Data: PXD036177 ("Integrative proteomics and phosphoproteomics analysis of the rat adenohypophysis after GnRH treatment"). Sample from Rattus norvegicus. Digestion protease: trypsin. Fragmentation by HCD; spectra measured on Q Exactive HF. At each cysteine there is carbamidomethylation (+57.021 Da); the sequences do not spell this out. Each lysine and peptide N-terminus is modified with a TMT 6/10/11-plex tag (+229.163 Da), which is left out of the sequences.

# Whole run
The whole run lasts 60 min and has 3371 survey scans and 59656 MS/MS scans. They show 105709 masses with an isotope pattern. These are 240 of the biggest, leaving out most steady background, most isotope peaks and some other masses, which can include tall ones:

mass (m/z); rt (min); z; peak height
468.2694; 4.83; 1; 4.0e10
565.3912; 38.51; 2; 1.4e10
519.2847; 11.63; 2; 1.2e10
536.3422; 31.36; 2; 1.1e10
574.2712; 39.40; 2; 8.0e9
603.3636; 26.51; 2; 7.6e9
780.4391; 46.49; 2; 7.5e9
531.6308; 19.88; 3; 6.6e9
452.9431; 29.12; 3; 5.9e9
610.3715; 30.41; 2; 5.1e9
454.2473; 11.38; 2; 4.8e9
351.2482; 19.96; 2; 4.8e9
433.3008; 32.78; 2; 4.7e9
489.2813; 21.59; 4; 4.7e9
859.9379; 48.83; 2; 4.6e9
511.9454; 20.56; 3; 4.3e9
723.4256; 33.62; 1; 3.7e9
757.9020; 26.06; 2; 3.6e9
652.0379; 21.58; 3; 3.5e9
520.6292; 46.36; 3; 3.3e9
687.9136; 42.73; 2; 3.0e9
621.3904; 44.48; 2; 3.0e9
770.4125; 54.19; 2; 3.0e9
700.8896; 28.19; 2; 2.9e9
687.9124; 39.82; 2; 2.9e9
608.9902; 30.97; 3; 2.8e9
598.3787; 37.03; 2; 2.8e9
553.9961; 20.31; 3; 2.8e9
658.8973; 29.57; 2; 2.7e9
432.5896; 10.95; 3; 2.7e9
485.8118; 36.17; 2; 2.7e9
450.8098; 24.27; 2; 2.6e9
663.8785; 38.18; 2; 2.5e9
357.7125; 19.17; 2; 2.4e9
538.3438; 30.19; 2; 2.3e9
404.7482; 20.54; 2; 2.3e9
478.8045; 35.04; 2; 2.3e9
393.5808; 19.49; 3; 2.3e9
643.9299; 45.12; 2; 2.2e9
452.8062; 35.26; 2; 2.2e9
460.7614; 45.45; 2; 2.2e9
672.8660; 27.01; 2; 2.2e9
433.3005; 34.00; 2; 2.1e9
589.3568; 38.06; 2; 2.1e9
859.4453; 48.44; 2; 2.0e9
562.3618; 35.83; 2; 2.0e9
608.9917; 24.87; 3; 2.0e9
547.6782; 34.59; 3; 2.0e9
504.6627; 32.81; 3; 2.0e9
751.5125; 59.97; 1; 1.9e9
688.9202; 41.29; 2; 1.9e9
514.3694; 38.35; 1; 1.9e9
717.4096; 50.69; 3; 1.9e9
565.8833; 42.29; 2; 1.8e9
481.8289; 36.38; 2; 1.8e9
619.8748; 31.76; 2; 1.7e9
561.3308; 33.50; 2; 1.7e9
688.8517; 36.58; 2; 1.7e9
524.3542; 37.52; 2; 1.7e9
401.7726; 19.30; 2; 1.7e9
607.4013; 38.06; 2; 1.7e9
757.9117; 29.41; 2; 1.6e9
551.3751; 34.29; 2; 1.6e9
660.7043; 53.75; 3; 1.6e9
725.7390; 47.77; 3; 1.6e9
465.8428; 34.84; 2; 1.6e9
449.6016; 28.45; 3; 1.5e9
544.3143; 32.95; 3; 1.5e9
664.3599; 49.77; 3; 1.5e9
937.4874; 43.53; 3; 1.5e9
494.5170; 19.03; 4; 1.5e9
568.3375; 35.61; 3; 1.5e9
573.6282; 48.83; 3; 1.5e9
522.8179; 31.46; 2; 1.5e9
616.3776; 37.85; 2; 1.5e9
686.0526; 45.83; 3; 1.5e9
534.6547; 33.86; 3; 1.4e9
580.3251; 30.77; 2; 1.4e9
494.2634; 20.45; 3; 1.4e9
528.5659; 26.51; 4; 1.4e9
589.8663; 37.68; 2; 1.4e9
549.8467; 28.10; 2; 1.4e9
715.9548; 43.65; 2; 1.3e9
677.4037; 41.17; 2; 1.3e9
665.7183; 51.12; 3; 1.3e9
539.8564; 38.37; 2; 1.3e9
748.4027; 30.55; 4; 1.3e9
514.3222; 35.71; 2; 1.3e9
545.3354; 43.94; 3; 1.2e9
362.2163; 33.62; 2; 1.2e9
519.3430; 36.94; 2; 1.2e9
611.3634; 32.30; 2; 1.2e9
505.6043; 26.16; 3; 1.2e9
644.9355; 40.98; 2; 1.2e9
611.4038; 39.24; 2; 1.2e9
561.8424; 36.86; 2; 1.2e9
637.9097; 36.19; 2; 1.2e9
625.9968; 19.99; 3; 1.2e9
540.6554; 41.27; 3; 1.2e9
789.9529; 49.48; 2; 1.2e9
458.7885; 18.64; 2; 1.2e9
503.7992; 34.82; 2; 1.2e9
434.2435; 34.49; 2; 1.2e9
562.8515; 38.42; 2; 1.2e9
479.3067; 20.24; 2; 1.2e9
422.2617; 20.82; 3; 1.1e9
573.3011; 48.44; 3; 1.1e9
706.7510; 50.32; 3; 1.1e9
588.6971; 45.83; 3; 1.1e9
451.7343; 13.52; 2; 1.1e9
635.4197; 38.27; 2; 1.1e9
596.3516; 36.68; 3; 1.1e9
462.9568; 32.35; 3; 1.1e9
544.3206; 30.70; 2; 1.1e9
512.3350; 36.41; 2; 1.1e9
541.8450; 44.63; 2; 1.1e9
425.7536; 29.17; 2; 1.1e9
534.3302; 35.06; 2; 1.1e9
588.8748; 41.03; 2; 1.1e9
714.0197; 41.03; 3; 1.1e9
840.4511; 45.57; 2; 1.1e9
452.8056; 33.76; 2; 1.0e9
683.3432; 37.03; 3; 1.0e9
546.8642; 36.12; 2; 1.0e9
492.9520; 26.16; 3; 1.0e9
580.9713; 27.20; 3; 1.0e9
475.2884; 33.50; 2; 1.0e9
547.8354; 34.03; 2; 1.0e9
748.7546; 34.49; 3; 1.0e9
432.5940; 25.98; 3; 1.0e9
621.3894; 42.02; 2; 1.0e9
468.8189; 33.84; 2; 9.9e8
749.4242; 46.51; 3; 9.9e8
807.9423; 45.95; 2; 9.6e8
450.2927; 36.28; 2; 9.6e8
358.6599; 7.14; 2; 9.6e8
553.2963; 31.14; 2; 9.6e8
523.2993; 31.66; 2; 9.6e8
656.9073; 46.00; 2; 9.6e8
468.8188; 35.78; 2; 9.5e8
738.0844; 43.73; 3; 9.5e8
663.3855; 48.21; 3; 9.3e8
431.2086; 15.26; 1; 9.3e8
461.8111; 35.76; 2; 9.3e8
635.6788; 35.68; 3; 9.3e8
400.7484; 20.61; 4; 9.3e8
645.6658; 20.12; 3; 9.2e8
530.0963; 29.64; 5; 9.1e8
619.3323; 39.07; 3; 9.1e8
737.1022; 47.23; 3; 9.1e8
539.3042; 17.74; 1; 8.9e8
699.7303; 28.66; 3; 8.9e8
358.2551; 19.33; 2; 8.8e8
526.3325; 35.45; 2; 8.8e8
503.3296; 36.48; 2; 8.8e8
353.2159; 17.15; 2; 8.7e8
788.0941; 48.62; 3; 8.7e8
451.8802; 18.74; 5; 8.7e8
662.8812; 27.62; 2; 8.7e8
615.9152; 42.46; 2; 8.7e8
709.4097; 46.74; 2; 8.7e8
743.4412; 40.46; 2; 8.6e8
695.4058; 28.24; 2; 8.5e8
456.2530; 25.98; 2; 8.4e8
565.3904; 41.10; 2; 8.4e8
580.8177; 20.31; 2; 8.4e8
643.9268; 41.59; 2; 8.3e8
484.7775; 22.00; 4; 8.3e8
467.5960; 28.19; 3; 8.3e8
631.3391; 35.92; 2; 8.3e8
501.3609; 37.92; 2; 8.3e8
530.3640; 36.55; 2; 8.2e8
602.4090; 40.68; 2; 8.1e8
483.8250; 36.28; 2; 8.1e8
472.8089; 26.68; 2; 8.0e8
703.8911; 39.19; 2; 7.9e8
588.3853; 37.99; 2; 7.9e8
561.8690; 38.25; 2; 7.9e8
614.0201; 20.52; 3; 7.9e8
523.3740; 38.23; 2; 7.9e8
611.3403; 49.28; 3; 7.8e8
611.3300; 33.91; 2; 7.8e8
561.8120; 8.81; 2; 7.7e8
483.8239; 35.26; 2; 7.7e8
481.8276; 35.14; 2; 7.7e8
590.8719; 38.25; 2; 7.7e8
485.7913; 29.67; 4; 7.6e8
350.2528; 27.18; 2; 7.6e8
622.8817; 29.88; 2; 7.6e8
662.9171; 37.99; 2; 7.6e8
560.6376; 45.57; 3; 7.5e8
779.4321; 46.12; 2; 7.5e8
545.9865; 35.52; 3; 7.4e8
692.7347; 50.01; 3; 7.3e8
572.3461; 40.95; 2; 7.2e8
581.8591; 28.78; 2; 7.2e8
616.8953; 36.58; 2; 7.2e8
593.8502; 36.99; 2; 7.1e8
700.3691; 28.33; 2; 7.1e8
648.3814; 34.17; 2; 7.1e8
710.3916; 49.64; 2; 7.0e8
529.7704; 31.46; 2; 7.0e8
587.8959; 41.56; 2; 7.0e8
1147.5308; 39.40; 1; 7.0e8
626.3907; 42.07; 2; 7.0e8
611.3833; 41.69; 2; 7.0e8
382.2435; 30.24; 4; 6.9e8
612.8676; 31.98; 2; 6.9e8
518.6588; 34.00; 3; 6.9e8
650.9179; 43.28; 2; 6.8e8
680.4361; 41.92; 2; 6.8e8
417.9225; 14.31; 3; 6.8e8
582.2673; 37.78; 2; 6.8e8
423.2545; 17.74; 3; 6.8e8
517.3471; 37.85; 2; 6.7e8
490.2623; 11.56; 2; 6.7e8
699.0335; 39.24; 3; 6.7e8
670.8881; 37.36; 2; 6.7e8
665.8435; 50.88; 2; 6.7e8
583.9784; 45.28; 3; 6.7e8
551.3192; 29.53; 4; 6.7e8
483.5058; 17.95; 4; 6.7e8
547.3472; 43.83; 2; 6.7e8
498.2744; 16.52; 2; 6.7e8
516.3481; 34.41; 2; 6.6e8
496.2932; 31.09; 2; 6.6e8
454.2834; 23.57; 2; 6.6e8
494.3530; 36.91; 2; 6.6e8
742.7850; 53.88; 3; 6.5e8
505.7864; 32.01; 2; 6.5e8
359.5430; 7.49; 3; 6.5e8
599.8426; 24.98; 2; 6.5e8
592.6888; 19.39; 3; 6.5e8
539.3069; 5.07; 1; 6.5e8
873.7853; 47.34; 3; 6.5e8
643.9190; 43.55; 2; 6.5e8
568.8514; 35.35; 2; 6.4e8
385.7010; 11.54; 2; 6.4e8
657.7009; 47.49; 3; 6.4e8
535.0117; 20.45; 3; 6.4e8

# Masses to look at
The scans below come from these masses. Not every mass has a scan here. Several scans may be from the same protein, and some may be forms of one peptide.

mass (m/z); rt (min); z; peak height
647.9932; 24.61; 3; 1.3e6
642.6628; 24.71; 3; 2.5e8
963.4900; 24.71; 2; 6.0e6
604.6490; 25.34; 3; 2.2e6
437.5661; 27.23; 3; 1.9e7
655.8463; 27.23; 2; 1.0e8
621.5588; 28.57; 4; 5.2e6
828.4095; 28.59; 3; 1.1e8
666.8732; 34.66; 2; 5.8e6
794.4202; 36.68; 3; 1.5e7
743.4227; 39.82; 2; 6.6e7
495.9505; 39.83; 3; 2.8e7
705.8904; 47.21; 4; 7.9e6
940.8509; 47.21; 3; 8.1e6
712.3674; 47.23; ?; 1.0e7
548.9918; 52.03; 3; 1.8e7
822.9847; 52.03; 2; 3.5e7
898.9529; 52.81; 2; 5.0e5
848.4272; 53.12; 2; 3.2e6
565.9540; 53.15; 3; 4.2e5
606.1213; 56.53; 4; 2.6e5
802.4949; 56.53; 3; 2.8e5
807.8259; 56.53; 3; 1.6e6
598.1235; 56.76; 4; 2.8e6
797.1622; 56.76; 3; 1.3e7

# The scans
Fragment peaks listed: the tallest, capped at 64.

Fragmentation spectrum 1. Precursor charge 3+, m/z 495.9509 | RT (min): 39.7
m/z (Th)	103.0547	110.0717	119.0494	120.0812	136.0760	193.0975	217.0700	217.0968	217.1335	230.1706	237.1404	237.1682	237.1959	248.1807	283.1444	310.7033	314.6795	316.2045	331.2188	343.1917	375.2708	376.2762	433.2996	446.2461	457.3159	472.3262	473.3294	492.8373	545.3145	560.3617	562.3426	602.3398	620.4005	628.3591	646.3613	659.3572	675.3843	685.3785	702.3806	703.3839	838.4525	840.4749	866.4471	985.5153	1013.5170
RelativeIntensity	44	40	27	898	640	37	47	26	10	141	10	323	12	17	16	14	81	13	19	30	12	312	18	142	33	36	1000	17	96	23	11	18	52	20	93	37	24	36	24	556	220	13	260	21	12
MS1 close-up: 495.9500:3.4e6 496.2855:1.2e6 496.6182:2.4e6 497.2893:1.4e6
Labelled peaks:
  473.3294 y(2)
  120.0812 F immonium
  136.0760 Y immonium
  703.3839 b(5)
  237.1682 y(2)^2
  376.2762 y(1)
  866.4471 b(6)
  838.4525 a(6)
  446.2461 b(2)
  230.1706 intact tag
  545.3145 b(3)
  646.3613 b(4)
  620.4005 y(3)
  685.3785 b(5)-H2O
  675.3843 a(5)
  985.5153 a(7)
  331.2188 b(1)
  310.7033 y(3)^2
  1013.5170 b(7)
Suggested sequence: TDVTGYFPK (99%)
Protein: Lysosomal alpha-glucosidase (Gaa, Q6P7A9)

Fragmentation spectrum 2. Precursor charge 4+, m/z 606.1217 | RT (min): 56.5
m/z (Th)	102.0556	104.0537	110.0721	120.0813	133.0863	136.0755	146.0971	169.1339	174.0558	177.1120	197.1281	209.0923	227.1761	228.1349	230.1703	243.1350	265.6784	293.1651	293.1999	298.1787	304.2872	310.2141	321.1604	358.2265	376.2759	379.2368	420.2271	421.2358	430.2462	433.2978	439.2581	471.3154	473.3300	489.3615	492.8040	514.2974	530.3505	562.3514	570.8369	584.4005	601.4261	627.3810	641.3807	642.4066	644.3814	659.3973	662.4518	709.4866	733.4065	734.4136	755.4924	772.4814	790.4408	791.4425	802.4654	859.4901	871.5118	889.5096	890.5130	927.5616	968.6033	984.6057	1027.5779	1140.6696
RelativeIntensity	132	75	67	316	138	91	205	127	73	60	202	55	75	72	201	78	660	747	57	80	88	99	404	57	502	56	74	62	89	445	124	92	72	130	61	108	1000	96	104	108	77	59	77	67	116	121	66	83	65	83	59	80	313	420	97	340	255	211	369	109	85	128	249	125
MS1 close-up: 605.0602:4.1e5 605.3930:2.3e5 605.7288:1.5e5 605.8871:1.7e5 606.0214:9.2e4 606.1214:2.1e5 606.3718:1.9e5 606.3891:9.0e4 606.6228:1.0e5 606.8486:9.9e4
Labelled peaks:
  530.3505 y(3)
  265.6784 y(3)^2
  376.2759 y(1)
  433.2978 y(2)
  859.4901 b(5)
  1027.5779 b(7)
  230.1703 intact tag
  102.0556 E immonium
  1140.6696 b(8)
  439.2581 internal-PVLE
  659.3973 y(4)
  584.4005 b(3)
  310.2141 internal-PVL
  802.4654 b(4)
  471.3154 b(2)
  968.6033 y(7)
  772.4814 y(5)
  298.1787 internal-VTP
  641.3807 y(4)-H2O
  358.2265 b(1)
Suggested sequence: QLLW[+31.9898]GPALLVTPVLEPGK (90%)
Protein: a variant or close relative of Lysosomal alpha-glucosidase (Gaa, Q6P7A9)

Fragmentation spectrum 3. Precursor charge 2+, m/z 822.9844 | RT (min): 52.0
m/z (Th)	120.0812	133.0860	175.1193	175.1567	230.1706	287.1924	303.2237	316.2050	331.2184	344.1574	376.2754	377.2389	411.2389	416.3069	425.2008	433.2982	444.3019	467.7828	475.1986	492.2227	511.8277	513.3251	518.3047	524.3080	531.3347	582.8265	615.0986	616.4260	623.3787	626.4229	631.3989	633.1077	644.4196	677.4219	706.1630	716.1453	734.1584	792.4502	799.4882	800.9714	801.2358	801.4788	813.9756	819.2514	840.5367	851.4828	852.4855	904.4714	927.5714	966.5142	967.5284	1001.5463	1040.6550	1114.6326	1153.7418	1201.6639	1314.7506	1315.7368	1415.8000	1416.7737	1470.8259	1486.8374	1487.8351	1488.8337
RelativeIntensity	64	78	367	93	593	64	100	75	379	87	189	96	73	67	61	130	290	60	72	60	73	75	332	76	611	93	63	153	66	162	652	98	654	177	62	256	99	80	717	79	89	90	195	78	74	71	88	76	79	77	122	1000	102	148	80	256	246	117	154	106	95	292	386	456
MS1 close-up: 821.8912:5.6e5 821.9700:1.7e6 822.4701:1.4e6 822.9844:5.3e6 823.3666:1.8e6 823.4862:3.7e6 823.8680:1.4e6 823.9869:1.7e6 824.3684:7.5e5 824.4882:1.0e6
Labelled peaks:
  1001.5463 y(9)
  644.4196 b(4)
  531.3347 b(3)
  230.1706 intact tag
  331.2184 b(1)
  175.1193 y(1)
  444.3019 b(2)
  1201.6639 y(11)
  1314.7506 y(12)
  813.9756 p-H2O^2
  616.4260 a(4)
  1114.6326 y(10)
  1040.6550 b(8)
  303.2237 a(1)
  344.1574 y(3)-NH3
  1153.7418 b(9)
  927.5714 b(7)
  513.3251 b(3)-H2O
  840.5367 b(6)
  475.1986 y(4)-NH3
  416.3069 a(2)
  492.2227 y(4)
Suggested sequence: TLSIPVSLLMGER (99%)
Protein: a variant or close relative of Lysosomal alpha-glucosidase (Gaa, Q6P7A9)

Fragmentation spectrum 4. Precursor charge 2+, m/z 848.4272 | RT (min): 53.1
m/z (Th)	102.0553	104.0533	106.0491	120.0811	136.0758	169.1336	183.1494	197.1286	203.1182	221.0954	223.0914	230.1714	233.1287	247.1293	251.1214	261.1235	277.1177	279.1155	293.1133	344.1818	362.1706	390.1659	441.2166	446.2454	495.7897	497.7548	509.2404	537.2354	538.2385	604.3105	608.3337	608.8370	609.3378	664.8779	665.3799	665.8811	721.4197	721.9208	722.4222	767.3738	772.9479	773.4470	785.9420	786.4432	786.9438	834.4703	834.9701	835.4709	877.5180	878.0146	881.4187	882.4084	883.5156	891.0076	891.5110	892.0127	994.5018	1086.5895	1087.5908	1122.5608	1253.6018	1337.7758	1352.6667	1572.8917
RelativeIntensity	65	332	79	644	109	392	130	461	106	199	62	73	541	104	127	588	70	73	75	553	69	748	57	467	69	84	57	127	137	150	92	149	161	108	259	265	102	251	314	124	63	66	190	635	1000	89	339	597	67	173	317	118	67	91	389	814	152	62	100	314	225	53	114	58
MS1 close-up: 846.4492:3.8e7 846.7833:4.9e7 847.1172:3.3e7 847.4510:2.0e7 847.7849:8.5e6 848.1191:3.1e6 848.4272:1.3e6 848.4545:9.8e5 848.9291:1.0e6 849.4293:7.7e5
Labelled peaks:
  344.1818 y(3)
  104.0533 M immonium
  881.4187 b(5)
  1122.5608 b(7)
  1253.6018 b(8)
  994.5018 b(6)
  604.3105 b(3)
  767.3738 b(4)
  1352.6667 b(9)
  136.0758 Y immonium
  247.1293 y(2)
  230.1714 intact tag
  102.0553 E immonium
Suggested sequence: GMWYNLQMVPVE (99%)
Protein: Lysosomal alpha-glucosidase (Gaa, Q6P7A9)

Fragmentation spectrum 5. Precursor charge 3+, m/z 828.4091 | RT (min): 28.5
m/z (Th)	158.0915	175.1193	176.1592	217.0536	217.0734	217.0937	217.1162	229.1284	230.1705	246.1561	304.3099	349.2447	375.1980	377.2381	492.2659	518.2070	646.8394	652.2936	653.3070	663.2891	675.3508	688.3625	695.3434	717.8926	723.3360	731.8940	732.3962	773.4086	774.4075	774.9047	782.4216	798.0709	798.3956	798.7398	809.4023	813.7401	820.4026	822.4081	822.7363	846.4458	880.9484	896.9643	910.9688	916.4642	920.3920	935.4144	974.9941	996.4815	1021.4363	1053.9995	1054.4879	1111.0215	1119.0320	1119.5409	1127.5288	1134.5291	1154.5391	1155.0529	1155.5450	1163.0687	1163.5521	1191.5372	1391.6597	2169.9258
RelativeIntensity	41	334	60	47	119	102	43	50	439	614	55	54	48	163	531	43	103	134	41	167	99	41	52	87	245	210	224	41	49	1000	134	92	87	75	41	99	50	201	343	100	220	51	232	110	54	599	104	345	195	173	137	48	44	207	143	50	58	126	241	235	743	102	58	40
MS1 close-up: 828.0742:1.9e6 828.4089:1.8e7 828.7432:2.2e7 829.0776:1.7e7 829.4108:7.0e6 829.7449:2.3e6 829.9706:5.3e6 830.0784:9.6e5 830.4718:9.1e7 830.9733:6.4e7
Labelled peaks:
  774.9047 y(11)^2
  246.1561 y(2)
  935.4144 b(6)
  492.2659 b(2)
  230.1705 intact tag
  996.4815 y(15)^2
  822.7363 p-NH3^3
  175.1193 y(1)
  723.3360 b(4)
  1155.5450 b(16)^2 M+1
  910.9688 b(12)^2
  732.3962 b(9)^2 M+1
  880.9484 y(13)^2
  731.8940 b(9)^2
  1119.5409 b(15)^2
  822.4081 p-H2O^3
  1021.4363 y(8)
  1053.9995 y(16)^2
  663.2891 y(5)
  377.2381 b(1)
  782.4216 b(10)^2
  652.2936 b(3)
  1155.0529 b(16)^2
  916.4642 y(14)^2
  974.9941 b(13)^2
  646.8394 b(7)^2
  1191.5372 y(10)
  846.4458 b(11)^2
  675.3508 b(8)^2
  349.2447 a(1)
  920.3920 y(7)
  695.3434 a(4)
  1134.5291 y(9)
  229.1284 y(2)-NH3
  1111.0215 b(15)-NH3^2
  375.1980 y(3)
  518.2070 y(4)-NH3
  773.4086 b(10)-H2O^2
  158.0915 y(1)-NH3
Suggested sequence: FDCAPDKGITQEQCEAR (99%)
Protein: Lysosomal alpha-glucosidase (Gaa, Q6P7A9)

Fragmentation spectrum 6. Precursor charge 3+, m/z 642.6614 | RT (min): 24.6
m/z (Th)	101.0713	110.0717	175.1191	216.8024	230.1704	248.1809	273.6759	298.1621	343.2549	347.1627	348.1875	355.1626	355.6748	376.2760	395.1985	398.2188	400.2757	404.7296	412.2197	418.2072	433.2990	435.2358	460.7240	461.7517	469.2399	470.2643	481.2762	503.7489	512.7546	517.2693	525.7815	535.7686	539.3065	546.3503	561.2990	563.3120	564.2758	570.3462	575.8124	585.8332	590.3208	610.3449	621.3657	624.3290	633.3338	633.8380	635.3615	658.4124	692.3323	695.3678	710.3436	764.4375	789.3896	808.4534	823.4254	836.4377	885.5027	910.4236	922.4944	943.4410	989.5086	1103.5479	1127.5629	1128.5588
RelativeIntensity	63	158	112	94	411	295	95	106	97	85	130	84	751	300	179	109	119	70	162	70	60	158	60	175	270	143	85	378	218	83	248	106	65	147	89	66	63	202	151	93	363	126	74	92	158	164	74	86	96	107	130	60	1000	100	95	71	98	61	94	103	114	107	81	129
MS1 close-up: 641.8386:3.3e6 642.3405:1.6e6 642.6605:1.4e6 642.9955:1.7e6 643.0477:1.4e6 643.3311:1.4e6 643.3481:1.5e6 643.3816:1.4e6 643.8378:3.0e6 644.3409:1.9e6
Labelled peaks:
  789.3896 y(6)
  355.6748 b(4)^2
  230.1704 intact tag
  503.7489 b(7)-H2O^2
  469.2399 b(6)^2
  512.7546 b(7)^2
  395.1985 y(6)^2
  412.2197 b(5)^2
  110.0717 H immonium
  435.2358 y(3)
  710.3436 b(4)
  989.5086 y(8)
  175.1191 y(1)
  1103.5479 y(9)
  298.1621 b(3)^2
  692.3323 y(5)
  823.4254 b(5)
  481.2762 b(2)
  347.1627 b(4)-NH3^2
  355.1626 internal-PQE
  418.2072 y(3)-NH3
  564.2758 y(4)
  101.0713 Q immonium
  460.7240 b(6)-NH3^2
Suggested sequence: NHNDLNSLPQEPYR (99%)
Protein: Lysosomal alpha-glucosidase (Gaa, Q6P7A9)

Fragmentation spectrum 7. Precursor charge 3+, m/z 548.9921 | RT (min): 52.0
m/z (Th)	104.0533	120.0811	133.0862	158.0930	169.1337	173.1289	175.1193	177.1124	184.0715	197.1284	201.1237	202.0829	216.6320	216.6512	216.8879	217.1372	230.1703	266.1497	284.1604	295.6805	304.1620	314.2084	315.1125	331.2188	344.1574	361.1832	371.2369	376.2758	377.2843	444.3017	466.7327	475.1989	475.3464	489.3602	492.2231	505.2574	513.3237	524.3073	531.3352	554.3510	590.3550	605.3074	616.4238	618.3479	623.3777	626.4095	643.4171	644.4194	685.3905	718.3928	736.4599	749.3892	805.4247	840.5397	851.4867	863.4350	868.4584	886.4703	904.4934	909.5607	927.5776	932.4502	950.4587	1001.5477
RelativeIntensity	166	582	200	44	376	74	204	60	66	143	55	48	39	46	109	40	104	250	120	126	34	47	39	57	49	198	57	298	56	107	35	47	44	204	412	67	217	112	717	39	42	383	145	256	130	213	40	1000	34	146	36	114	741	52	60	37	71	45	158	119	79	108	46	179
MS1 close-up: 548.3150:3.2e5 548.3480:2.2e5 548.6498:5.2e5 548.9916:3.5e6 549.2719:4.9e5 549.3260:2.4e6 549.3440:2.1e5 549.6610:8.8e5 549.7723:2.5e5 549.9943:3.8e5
Same neutral mass as scan 3, at another charge and at about the same time. Shared peaks include scan 3's b(2), b(3), b(4), b(6), b(7), y(1), y(4) and y(9).
Labelled peaks:
  644.4194 b(4)
  805.4247 y(7)
  531.3352 b(3)
  492.2231 y(4)
  605.3074 y(5)
  169.1337 internal-PV-CO
  266.1497 internal-PVS-H2O
  513.3237 b(3)-H2O
  626.4095 b(4)-H2O
  175.1193 y(1)
  361.1832 y(3)
  1001.5477 y(9)
  104.0533 M immonium
  904.4934 y(8)
  718.3928 y(6)
  616.4238 a(4)
  197.1284 internal-PV
  284.1604 internal-PVS
  909.5607 b(7)-H2O
  444.3017 b(2)
  230.1703 intact tag
  927.5776 b(7)
  173.1289 internal-LS-CO
  331.2188 b(1)
  201.1237 internal-LS
  840.5397 b(6)
  344.1574 y(3)-NH3
  475.1989 y(4)-NH3
  314.2084 internal-LSI
  158.0930 y(1)-NH3
  304.1620 y(2)
Suggested sequence: TLSIPVSLLMGER (99%)
Protein: a variant or close relative of Lysosomal alpha-glucosidase (Gaa, Q6P7A9)

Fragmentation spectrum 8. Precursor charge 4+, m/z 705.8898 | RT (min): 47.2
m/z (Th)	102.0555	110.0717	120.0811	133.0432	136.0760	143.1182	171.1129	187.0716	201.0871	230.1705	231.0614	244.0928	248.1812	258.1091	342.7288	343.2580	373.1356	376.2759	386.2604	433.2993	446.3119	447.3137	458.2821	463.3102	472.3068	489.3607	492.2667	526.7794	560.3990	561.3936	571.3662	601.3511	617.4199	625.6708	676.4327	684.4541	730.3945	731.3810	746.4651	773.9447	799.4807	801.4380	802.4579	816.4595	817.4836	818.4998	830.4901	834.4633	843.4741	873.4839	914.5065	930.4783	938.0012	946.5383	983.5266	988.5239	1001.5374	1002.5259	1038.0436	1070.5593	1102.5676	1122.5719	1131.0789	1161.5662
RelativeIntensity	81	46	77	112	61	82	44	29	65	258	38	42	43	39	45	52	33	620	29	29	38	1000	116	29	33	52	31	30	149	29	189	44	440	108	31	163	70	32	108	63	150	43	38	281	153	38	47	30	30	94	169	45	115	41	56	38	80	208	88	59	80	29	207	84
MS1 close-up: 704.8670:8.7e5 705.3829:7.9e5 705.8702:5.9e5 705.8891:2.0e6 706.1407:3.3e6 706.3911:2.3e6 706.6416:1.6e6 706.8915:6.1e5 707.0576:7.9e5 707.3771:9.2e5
Labelled peaks:
  447.3137 y(2)
  376.2759 y(1)
  617.4199 y(4)
  816.4595 b(10)^2
  230.1705 intact tag
  1002.5259 b(13)^2
  1131.0789 b(16)^2
  571.3662 b(3)
  914.5065 b(6)
  684.4541 b(4)
  799.4807 b(5)
  560.3990 y(3)
  458.2821 b(2)
  938.0012 b(12)^2
  133.0432 C(cam) immonium
  746.4651 y(5)
  873.4839 b(11)^2
  1038.0436 b(14)^2
  1161.5662 b(8)
  143.1182 internal-GL-CO
  102.0555 E immonium
  1001.5374 b(7)
  1102.5676 b(15)^2
  730.3945 internal-KNEE
  201.0871 internal-EA
  773.9447 y(10)^2
  983.5266 b(7)-H2O
  343.2580 b(1)
  830.4901 y(11)^2
  171.1129 internal-GL
  601.3511 internal-KNE
  244.0928 internal-NE
  946.5383 y(7)
  258.1091 internal-AEG
  231.0614 internal-DD
  472.3068 internal-KN
  373.1356 internal-NEE
  187.0716 internal-EG
  1122.5719 b(16)-NH3^2
Suggested sequence: IDLLDDSCIKNEEAEGLAK (99%)
Protein: Ras-related protein Rab-23 (Rab23, D3ZRM5)

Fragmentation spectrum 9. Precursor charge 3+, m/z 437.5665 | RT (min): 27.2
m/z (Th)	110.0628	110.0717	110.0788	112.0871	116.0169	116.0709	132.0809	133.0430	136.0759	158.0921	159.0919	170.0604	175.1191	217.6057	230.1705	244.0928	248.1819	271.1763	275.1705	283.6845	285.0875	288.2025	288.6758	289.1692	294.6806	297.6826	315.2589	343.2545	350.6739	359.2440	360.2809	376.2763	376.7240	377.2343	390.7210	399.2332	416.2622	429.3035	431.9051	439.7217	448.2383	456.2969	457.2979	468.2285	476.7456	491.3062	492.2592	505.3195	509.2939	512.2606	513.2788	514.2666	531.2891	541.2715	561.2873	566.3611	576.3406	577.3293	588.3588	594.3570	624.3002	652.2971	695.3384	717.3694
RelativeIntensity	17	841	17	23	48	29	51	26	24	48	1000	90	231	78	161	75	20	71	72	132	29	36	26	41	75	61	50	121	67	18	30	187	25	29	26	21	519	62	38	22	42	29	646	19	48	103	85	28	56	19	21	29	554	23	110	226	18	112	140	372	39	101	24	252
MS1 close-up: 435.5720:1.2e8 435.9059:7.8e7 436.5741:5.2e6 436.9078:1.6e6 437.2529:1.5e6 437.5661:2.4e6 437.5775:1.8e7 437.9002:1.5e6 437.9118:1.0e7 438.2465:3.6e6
Compared with scan 5, this peptide measures about 1172.53 Da lighter. Recurring here: scan 5's b(1), b(2) and b(3). Shifted by that mass, divided by the ion's charge: that scan's y(13)^2 to 294.6806 (y(3)^2 here).
Labelled peaks:
  376.2763 y(1)
  230.1705 intact tag
  588.3588 y(3)
  491.3062 y(2)
  652.2971 b(3)
  492.2592 b(2)
  294.6806 y(3)^2
  624.3002 a(3)
  377.2343 b(1)
  133.0430 C(cam) immonium
  359.2440 y(1)-NH3
Suggested sequence: FDCAPDK (90%)
Protein: Lysosomal alpha-glucosidase (Gaa, Q6P7A9)
Likely interfering peptide: INHWDGAIR, 3+, precursor 437.58. Ions: y(1) 175.1191, y(2) 288.2025, y(4) 416.2622, b(2) 457.2979, y(5) 531.2891, b(3) 594.3570, y(6) 717.3694

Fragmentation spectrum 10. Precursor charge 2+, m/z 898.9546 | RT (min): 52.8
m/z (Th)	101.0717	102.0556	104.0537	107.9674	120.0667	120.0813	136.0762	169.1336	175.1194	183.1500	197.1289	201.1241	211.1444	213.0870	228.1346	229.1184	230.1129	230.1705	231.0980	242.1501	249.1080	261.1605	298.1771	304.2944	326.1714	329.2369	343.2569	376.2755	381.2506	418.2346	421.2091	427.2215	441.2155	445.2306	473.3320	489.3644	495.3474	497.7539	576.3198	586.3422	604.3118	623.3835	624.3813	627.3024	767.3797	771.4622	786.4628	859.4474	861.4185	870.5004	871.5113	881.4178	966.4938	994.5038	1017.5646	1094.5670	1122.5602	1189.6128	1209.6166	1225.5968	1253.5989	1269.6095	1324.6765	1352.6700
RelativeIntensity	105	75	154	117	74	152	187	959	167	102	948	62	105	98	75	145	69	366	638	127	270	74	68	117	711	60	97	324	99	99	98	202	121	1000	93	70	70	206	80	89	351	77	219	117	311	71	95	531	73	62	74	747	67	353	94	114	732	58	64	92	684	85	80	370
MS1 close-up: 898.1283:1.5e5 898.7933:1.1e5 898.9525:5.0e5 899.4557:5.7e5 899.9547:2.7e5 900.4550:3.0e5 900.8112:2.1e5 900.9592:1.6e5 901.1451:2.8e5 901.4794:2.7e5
Compared with scan 4, this peptide measures about 101.05 Da heavier. Recurring here: that scan's b(3), b(4), b(5), b(6), b(7), b(8) and b(9). Shifted by that mass: that scan's y(3) to 445.2306 (y(4) here).
Labelled peaks:
  445.2306 y(4)
  169.1336 internal-VP-CO
  197.1289 internal-VP
  881.4178 b(5)
  1122.5602 b(7)
  326.1714 internal-PVE
  1253.5989 b(8)
  231.0980 y(2)-H2O
  1352.6700 b(9)
  230.1705 intact tag
  994.5038 b(6)
  604.3118 b(3)
  767.3797 b(4)
  249.1080 y(2)
  427.2215 y(4)-H2O
  136.0762 Y immonium
  104.0537 M immonium
  229.1184 internal-VE
  242.1501 internal-LQ
  1094.5670 a(7)
  101.0717 Q immonium
  418.2346 b(2)
  576.3198 a(3)
  1324.6765 a(9)
  228.1346 internal-NL
  102.0556 y(1)-H2O
  120.0667 y(1)
  201.1241 internal-VE-CO
Suggested sequence: GMWYNLQMVPVET (99%)
Protein: Lysosomal alpha-glucosidase (Gaa, Q6P7A9)

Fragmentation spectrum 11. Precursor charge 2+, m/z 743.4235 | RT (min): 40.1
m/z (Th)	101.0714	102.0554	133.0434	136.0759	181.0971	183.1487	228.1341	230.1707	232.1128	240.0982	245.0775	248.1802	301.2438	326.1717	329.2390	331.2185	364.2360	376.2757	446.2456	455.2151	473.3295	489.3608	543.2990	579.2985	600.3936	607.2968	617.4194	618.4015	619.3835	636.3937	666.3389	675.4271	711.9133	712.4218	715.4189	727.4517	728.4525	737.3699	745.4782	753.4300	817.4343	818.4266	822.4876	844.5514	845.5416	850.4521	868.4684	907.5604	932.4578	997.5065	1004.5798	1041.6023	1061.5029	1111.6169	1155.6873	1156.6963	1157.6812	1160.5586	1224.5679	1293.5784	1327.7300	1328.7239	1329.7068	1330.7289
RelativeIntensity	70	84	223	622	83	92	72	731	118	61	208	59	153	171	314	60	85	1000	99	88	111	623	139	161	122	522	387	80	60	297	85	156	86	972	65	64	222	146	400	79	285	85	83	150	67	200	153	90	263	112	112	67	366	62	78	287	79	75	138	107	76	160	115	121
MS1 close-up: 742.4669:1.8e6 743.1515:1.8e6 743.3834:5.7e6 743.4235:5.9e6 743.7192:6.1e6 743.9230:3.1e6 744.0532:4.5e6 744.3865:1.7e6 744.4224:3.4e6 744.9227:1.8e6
Labelled peaks:
  376.2757 y(1)
  230.1707 intact tag
  136.0759 Y immonium
  473.3295 y(2)
  446.2456 b(2)
  331.2185 b(1)
Suggested sequence: TDVTGYFPK (30%) / TDVTGFYPK (25%) / FSDSALPYK (20%)
Protein: Lysosomal alpha-glucosidase (Gaa, Q6P7A9), if the peptide is right

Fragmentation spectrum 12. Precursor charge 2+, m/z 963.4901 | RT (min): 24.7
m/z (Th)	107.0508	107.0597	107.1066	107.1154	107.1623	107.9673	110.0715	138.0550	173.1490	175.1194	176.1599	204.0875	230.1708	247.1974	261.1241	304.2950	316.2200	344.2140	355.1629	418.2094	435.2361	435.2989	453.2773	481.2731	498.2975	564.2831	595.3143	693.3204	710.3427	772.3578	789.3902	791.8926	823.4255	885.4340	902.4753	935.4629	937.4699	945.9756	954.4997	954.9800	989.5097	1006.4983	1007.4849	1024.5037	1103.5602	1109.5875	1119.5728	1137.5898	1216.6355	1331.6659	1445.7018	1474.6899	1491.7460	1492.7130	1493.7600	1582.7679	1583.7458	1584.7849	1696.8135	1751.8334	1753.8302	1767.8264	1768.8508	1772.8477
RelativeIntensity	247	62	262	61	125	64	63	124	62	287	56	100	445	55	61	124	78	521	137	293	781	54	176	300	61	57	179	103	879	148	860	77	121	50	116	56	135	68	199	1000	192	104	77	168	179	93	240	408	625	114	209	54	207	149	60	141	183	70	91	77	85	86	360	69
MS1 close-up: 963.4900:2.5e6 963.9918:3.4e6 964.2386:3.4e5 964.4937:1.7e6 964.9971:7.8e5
The same neutral mass as scan 6, at another charge and at about the same time. Shared peaks include that scan's b(4), b(5), y(1), y(3), y(4), y(6), y(8) and y(9).
Labelled peaks:
  954.9800 p-NH3^2
  710.3427 b(4)
  789.3902 y(6)
  435.2361 y(3)
  1216.6355 y(10)
  344.2140 b(1)
  230.1708 intact tag
  1137.5898 b(8)
  481.2731 b(2)
  418.2094 y(3)-NH3
  175.1194 y(1)
  1119.5728 b(8)-H2O
  1445.7018 y(12)
  1491.7460 b(11)
  989.5097 y(8)
  595.3143 b(3)
  1103.5602 y(9)
  453.2773 a(2)
  1024.5037 b(7)
  772.3578 y(6)-NH3
  1582.7679 y(13)
  355.1629 internal-PQE
  937.4699 b(6)
  823.4255 b(5)
  902.4753 y(7)
  1331.6659 y(11)
  1006.4983 b(7)-H2O
  693.3204 b(4)-NH3
  1109.5875 a(8)
  316.2200 a(1)
  791.8926 y(13)^2
  1007.4849 b(7)-NH3
  110.0715 H immonium
  261.1241 internal-PY
  564.2831 y(4)
Suggested sequence: NHNDLNSLPQEPYR (99%)
Protein: Lysosomal alpha-glucosidase (Gaa, Q6P7A9)

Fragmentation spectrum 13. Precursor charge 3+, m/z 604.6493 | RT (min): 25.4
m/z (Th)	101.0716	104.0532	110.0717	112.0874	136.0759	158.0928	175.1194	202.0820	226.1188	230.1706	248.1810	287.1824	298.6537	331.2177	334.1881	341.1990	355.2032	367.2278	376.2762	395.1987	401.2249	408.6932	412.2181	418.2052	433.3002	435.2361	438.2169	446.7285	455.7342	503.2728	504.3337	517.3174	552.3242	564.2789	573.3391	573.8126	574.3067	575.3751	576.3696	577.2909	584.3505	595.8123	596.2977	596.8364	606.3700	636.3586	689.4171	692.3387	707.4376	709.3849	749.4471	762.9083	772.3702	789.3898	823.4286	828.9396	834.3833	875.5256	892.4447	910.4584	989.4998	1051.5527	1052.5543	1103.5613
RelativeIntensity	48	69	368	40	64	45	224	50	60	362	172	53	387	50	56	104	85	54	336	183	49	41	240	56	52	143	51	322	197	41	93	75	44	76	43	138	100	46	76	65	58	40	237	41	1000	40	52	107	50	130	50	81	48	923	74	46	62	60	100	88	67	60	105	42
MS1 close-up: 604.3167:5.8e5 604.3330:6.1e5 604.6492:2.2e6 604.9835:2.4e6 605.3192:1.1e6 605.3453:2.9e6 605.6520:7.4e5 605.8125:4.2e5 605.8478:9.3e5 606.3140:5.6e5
Against scan 6, the neutral mass is about 114.04 Da lighter. Shared peaks include that scan's y(1), y(3), y(4), y(5), y(6), y(6)^2 and y(8). Shifted by that mass, divided by the ion's charge: that scan's b(4) to 596.2977 (b(3) here), b(4)^2 to 298.6537 (b(3)^2 here), b(5) to 709.3849 (b(4) here), b(6)^2 to 412.2181 (b(5)^2 here), b(7)^2 to 455.7342 (b(6)^2 here).
Labelled peaks:
  789.3898 y(6)
  298.6537 b(3)^2
  110.0717 H immonium
  230.1706 intact tag
  446.7285 b(6)-H2O^2
  412.2181 b(5)^2
  596.2977 b(3)
  175.1194 y(1)
  455.7342 b(6)^2
  395.1987 y(6)^2
  435.2361 y(3)
  709.3849 b(4)
  692.3387 y(5)
  892.4447 b(6)-H2O
  910.4584 b(6)
  564.2789 y(4)
  823.4286 b(5)
  989.4998 y(8)
  136.0759 Y immonium
  226.1188 internal-PQ
  418.2052 y(3)-NH3
  367.2278 b(1)
  202.0820 internal-NS
  101.0716 Q immonium
  772.3702 y(6)-NH3
  158.0928 y(1)-NH3
  503.2728 b(7)-H2O^2
  112.0874 R-NH3 immonium
Suggested sequence: HNDLNSLPQEPYR (99%)
Protein: Lysosomal alpha-glucosidase (Gaa, Q6P7A9)

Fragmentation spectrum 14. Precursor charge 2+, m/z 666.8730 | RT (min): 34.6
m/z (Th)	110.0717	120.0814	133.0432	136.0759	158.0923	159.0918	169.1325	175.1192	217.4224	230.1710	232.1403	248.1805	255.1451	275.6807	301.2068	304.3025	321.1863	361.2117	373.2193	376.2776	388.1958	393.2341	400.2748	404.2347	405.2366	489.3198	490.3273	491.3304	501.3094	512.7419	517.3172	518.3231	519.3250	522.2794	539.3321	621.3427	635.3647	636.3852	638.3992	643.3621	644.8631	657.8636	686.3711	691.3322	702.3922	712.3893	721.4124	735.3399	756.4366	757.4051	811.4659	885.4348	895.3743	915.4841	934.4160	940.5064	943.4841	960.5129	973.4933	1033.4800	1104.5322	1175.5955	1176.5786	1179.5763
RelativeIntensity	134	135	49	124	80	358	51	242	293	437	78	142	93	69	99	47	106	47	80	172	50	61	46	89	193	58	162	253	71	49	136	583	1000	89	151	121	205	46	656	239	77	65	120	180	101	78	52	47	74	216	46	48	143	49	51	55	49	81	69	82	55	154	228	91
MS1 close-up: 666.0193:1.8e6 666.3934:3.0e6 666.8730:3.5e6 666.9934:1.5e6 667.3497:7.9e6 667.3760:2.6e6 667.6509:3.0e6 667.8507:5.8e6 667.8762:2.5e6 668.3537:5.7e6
Labelled peaks:
  230.1710 intact tag
  175.1192 y(1)
  136.0759 Y immonium
  621.3427 b(3)
  255.1451 y(2)-NH3
  522.2794 b(2)
  960.5129 b(6)
  373.2193 y(3)
  158.0923 y(1)-NH3
  712.3893 y(6)
  657.8636 p-H2O^2
  393.2341 b(1)
  940.5064 y(8)
  811.4659 y(7)
Suggested sequence: YEVPLETPR (90%)
Protein: Lysosomal alpha-glucosidase (Gaa, Q6P7A9)

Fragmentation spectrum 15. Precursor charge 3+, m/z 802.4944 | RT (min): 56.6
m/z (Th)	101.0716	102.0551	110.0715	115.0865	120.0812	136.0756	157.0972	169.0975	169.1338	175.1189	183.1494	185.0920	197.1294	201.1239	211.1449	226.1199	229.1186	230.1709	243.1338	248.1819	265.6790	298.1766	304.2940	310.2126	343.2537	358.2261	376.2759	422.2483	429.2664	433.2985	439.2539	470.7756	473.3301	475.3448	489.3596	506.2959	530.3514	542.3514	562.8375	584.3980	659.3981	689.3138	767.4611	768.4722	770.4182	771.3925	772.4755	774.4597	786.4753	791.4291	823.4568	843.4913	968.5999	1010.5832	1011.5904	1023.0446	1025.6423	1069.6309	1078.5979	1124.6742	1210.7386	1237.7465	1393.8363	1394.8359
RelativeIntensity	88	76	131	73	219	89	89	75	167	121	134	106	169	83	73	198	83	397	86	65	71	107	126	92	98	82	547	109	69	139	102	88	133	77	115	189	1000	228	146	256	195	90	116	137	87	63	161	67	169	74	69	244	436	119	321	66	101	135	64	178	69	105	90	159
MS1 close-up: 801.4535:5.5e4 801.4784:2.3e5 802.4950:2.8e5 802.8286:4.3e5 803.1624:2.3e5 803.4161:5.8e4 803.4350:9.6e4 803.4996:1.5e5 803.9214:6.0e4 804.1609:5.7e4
Against scan 2, the neutral mass is about 16.00 Da lighter. Shared peaks include that scan's b(3), y(1), y(2), y(3), y(3)^2, y(4), y(5) and y(7). Moved by the same mass: that scan's b(4) to 786.4753, b(5) to 843.4913, b(7) to 1011.5904, b(8) to 1124.6742.
Labelled peaks:
  530.3514 y(3)
  376.2759 y(1)
  968.5999 y(7)
  230.1709 intact tag
  1011.5904 b(7)
  584.3980 b(3)
  843.4913 b(5)
  226.1199 internal-GPA
  659.3981 y(4)
  1124.6742 b(8)
  197.1294 internal-PV
  786.4753 b(4)
  169.1338 internal-PV-CO
  772.4755 y(5)
  433.2985 y(2)
  768.4722 b(4)-H2O
  1069.6309 y(8)
  298.1766 internal-VTP
  1237.7465 b(9)
  439.2539 internal-PVLE
  310.2126 internal-PVL
  101.0716 Q immonium
  243.1338 internal-LE
  201.1239 internal-VT
  358.2261 b(1)
  102.0551 E immonium
  169.0975 internal-PA
  265.6790 y(3)^2
Suggested sequence: QLLW[+15.9949]GPALLVTPVLEPGK (90%)
Protein: a variant or close relative of Lysosomal alpha-glucosidase (Gaa, Q6P7A9)

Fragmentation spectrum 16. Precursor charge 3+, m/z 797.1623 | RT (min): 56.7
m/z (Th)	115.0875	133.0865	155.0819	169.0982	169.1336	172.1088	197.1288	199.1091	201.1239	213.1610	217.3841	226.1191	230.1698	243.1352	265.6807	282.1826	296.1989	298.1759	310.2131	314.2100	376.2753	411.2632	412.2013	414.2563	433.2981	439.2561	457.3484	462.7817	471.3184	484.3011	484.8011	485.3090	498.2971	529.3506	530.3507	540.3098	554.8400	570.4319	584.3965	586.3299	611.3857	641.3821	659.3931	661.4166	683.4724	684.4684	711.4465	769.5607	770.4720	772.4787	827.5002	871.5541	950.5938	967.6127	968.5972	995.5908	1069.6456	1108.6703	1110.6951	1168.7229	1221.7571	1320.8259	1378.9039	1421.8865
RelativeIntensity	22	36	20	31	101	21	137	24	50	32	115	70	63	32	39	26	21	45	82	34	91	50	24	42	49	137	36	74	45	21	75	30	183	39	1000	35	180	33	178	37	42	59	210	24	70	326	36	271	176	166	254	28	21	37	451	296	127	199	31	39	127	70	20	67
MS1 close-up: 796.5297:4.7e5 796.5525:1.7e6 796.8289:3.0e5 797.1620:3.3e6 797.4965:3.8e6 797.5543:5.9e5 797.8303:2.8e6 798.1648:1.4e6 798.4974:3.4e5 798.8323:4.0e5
Compared with scan 15, this peptide measures about 16.00 Da lighter. Shared peaks include scan 15's y(1), y(2), y(3), y(3)^2, y(4), y(5), y(7) and y(8). Shifted by that mass: that scan's b(4) to 770.4720, b(5) to 827.5002, b(7) to 995.5908, b(8) to 1108.6703, b(9) to 1221.7571.
Labelled peaks:
  530.3507 y(3)
  968.5972 y(7)
  995.5908 b(7)
  827.5002 b(5)
  659.3931 y(4)
  1108.6703 b(8)
  584.3965 b(3)
  770.4720 b(4)
  772.4787 y(5)
  197.1288 internal-PV
  439.2561 internal-PVLE
  1069.6456 y(8)
  1221.7571 b(9)
  169.1336 internal-PV-CO
  376.2753 y(1)
  310.2131 internal-PVL
  484.8011 y(7)^2
  226.1191 internal-GPA
  1320.8259 b(10)
  1421.8865 b(11)
  230.1698 intact tag
  641.3821 y(4)-H2O
  411.2632 internal-LVTP
  201.1239 internal-VT
  433.2981 y(2)
  298.1759 internal-VTP
  471.3184 b(2)
  1168.7229 y(9)
  265.6807 y(3)^2
  314.2100 internal-LVT
  213.1610 internal-LV
  243.1352 internal-LE
  169.0982 internal-PA
  871.5541 y(6)
  282.1826 internal-PAL
  412.2013 internal-WGPA
  199.1091 internal-TP
  296.1989 internal-LVT-H2O
  950.5938 y(7)-H2O
  155.0819 internal-GP
Suggested sequence: QLLWGPALLVTPVLEPGK (99%)
Protein: a variant or close relative of Lysosomal alpha-glucosidase (Gaa, Q6P7A9)

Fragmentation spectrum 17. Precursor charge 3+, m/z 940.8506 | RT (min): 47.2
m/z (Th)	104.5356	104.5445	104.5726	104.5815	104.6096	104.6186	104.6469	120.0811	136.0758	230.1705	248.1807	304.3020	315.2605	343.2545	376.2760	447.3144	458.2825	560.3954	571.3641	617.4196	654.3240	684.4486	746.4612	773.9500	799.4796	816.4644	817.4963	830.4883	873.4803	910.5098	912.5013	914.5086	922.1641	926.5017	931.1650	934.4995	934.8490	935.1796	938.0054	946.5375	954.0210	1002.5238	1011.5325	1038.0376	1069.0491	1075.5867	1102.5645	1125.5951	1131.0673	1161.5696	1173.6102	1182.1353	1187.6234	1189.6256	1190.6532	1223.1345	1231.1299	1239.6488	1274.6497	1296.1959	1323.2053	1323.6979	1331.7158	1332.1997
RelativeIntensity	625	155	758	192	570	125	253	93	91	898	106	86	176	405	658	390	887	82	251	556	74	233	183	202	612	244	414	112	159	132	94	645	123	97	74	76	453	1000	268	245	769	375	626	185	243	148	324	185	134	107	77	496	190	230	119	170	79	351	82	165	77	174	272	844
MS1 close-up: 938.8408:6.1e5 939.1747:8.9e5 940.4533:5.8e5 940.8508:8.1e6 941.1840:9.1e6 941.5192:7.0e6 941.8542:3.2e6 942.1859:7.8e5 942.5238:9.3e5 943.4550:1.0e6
The same neutral mass as scan 8, at another charge and at about the same time. The peaks in common include scan 8's y(1), y(2), y(3), y(4), y(5), y(7), y(10)^2 and y(11)^2.
Labelled peaks:
  935.1796 p-NH3^3
  230.1705 intact tag
  458.2825 b(2)
  954.0210 y(13)^2
  376.2760 y(1)
  914.5086 b(6)
  1011.5325 y(14)^2
  799.4796 b(5)
  617.4196 y(4)
  1182.1353 y(17)^2
  934.8490 p-H2O^3
  817.4963 y(6)
  343.2545 b(1)
  447.3144 y(2)
  1002.5238 b(13)^2
  1239.6488 y(18)^2
  1102.5645 b(15)^2
  938.0054 b(12)^2
  571.3641 b(3)
  946.5375 y(7)
  816.4644 b(10)^2
  1069.0491 y(15)^2
  684.4486 b(4)
  1189.6256 y(9)
  773.9500 y(10)^2
  1187.6234 b(17)^2
  1038.0376 b(14)^2
  1125.5951 y(16)^2
  746.4612 y(5)
  315.2605 a(1)
  1223.1345 b(18)^2
  873.4803 b(11)^2
  1075.5867 y(8)
  1131.0673 b(16)^2
  910.5098 y(12)^2
  830.4883 y(11)^2
  1161.5696 b(8)
  560.3954 y(3)
  1274.6497 b(9)
  1231.1299 y(18)-NH3^2
  1173.6102 y(17)-NH3^2
Suggested sequence: IDLLDDSCIKNEEAEGLAK (99%)
Protein: Ras-related protein Rab-23 (Rab23, D3ZRM5)

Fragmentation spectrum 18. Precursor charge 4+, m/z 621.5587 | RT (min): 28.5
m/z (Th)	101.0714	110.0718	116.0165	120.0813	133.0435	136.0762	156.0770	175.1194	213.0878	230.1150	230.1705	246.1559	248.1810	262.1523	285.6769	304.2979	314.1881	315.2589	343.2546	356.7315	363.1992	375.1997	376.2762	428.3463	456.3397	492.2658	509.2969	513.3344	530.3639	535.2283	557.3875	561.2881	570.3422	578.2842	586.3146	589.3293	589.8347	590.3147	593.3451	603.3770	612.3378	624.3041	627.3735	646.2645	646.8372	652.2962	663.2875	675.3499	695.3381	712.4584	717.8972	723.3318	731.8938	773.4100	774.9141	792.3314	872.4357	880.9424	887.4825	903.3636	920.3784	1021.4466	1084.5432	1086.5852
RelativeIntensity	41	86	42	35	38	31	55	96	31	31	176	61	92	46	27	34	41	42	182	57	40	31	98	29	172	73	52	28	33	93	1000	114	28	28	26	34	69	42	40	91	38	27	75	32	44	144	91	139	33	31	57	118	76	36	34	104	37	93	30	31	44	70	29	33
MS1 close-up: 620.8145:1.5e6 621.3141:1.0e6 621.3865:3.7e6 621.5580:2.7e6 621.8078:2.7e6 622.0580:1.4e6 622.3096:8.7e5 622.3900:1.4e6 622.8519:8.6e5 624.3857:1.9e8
Same neutral mass as scan 5, in a different charge state and at about the same time. Shared peaks include scan 5's y(1), y(2), y(3), y(5), y(7), y(8), y(11)^2 and y(13)^2.
Labelled peaks:
  230.1705 intact tag
  652.2962 b(3)
  675.3499 b(8)^2
  723.3318 b(4)
  792.3314 y(6)
  175.1194 y(1)
  535.2283 y(4)
  880.9424 y(13)^2
  663.2875 y(5)
  731.8938 b(9)^2
  492.2658 b(2)
  1021.4466 y(8)
  246.1559 y(2)
  920.3784 y(7)
  646.8372 b(7)^2
  101.0714 Q immonium
  133.0435 C(cam) immonium
  872.4357 y(13)-NH3^2
  773.4100 b(10)-H2O^2
  120.0813 F immonium
  774.9141 y(11)^2
  695.3381 a(4)
  646.2645 y(5)-NH3
  903.3636 y(7)-NH3
  375.1997 y(3)
  570.3422 internal-PDK
  624.3041 a(3)
Suggested sequence: FDCAPDKGITQEQCEAR (99%)
Protein: Lysosomal alpha-glucosidase (Gaa, Q6P7A9)

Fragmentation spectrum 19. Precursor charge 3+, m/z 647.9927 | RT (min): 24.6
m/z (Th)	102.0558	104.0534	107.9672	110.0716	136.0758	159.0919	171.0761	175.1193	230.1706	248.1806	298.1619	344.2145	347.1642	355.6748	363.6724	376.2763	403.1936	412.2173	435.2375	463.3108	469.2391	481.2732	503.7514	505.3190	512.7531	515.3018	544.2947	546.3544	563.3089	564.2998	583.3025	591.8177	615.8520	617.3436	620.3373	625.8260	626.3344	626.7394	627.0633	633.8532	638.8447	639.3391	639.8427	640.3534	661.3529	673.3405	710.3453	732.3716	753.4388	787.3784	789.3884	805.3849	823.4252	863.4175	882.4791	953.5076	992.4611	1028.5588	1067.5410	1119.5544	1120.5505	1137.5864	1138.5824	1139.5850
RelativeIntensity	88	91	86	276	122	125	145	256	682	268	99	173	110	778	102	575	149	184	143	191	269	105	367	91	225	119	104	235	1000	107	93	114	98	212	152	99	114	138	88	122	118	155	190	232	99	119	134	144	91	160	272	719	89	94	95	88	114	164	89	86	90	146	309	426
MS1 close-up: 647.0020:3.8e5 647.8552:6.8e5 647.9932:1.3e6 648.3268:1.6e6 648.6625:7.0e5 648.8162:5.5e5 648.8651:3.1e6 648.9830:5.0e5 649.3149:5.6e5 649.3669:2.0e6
Compared with scan 12, this peptide measures about 15.99 Da heavier. Shared peaks include that scan's b(1), b(2), b(4), b(5), b(8), y(1) and y(3). Moved by the same mass: that scan's y(6) to 805.3849, y(9) to 1119.5544.
Labelled peaks:
  355.6748 b(4)^2
  805.3849 y(6)
  230.1706 intact tag
  503.7514 b(7)-H2O^2
  110.0716 H immonium
  469.2391 b(6)^2
  175.1193 y(1)
  512.7531 b(7)^2
  412.2173 b(5)^2
  344.2145 b(1)
  787.3784 y(6)-H2O
  403.1936 y(6)^2
  1137.5864 b(8)
  435.2375 y(3)
  710.3453 b(4)
  136.0758 Y immonium
  347.1642 b(4)-NH3^2
  481.2732 b(2)
  298.1619 b(3)^2
  625.8260 b(9)^2
  1120.5505 b(8)-NH3
  823.4252 b(5)
  102.0558 E immonium
  1119.5544 y(9)
Suggested sequence: NHNDLNSLP[+15.9949]QEPYR (85%)
Protein: Lysosomal alpha-glucosidase (Gaa, Q6P7A9)

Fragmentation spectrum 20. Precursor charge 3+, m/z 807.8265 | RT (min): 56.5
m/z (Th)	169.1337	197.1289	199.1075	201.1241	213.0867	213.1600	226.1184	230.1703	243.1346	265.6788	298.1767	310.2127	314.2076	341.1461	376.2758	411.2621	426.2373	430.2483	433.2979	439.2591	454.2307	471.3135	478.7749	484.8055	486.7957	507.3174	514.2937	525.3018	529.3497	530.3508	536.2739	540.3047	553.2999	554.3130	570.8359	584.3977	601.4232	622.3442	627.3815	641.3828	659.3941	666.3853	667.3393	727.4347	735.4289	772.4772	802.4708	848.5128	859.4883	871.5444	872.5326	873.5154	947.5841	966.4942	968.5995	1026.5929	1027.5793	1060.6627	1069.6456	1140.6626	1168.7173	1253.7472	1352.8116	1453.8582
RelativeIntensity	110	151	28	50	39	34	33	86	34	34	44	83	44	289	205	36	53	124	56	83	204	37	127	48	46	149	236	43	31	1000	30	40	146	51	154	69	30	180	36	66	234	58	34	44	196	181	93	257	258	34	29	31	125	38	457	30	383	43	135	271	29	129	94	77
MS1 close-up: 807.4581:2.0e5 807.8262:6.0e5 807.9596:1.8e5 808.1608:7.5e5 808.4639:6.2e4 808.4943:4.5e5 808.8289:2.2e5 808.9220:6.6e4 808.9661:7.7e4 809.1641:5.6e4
Same neutral mass as scan 2, in a different charge state and at about the same time. Shared peaks include that scan's b(8), y(1), y(2), y(3), y(3)^2, y(4), y(5) and y(7).
Labelled peaks:
  530.3508 y(3)
  968.5995 y(7)
  1027.5793 b(7)
  1140.6626 b(8)
  859.4883 b(5)
  659.3941 y(4)
  376.2758 y(1)
  772.4772 y(5)
  197.1289 internal-PV
  1069.6456 y(8)
  1253.7472 b(9)
  169.1337 internal-PV-CO
  1352.8116 b(10)
  802.4708 b(4)
  230.1703 intact tag
  310.2127 internal-PVL
  439.2591 internal-PVLE
  1453.8582 b(11)
  584.3977 b(3)
  641.3828 y(4)-H2O
  433.2979 y(2)
  201.1241 internal-VT
  484.8055 y(7)^2
  298.1767 internal-VTP
  314.2076 internal-LVT
  471.3135 b(2)
  411.2621 internal-LVTP
  265.6788 y(3)^2
  243.1346 internal-LE
  213.1600 internal-LV
  871.5444 y(6)
  226.1184 internal-GPA
  1168.7173 y(9)
  199.1075 internal-TP
Suggested sequence: QLLW[+31.9898]GPALLVTPVLEPGK (90%)
Protein: a variant or close relative of Lysosomal alpha-glucosidase (Gaa, Q6P7A9)

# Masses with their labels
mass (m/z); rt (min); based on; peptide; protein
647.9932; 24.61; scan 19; NHNDLNSLP[+15.9949]QEPYR; Gaa
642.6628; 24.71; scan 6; NHNDLNSLPQEPYR; Gaa
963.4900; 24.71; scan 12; NHNDLNSLPQEPYR; Gaa
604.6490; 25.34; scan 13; HNDLNSLPQEPYR; Gaa
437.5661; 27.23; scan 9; FDCAPDK; Gaa
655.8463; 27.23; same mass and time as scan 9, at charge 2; FDCAPDK; Gaa
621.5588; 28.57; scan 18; FDCAPDKGITQEQCEAR; Gaa
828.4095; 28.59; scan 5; FDCAPDKGITQEQCEAR; Gaa
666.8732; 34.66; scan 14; YEVPLETPR; Gaa
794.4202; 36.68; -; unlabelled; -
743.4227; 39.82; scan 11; TDVTGYFPK (only a guess); Gaa, if the peptide is right
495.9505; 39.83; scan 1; TDVTGYFPK; Gaa
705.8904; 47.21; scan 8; IDLLDDSCIKNEEAEGLAK; Rab23
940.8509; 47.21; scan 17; IDLLDDSCIKNEEAEGLAK; Rab23
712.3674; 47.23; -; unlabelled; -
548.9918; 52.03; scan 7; TLSIPVSLLMGER; a variant or close relative of Gaa
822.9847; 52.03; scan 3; TLSIPVSLLMGER; a variant or close relative of Gaa
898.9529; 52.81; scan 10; GMWYNLQMVPVET; Gaa
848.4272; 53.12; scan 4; GMWYNLQMVPVE; Gaa
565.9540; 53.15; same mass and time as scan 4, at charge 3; GMWYNLQMVPVE; Gaa
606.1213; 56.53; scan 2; QLLW[+31.9898]GPALLVTPVLEPGK; a variant or close relative of Gaa
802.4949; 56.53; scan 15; QLLW[+15.9949]GPALLVTPVLEPGK; a variant or close relative of Gaa
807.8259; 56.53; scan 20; QLLW[+31.9898]GPALLVTPVLEPGK; a variant or close relative of Gaa
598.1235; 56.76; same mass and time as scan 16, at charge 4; QLLWGPALLVTPVLEPGK; a variant or close relative of Gaa
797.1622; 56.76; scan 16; QLLWGPALLVTPVLEPGK; a variant or close relative of Gaa

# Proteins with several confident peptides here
- Scans 1, 2, 3, 4, 5, 6, 7, 9, 10, 12, 13, 14, 15, 16, 18, 19 and 20: 10 peptides of Lysosomal alpha-glucosidase (Gaa, Q6P7A9) or of its close relatives. Scan 11 may belong here too.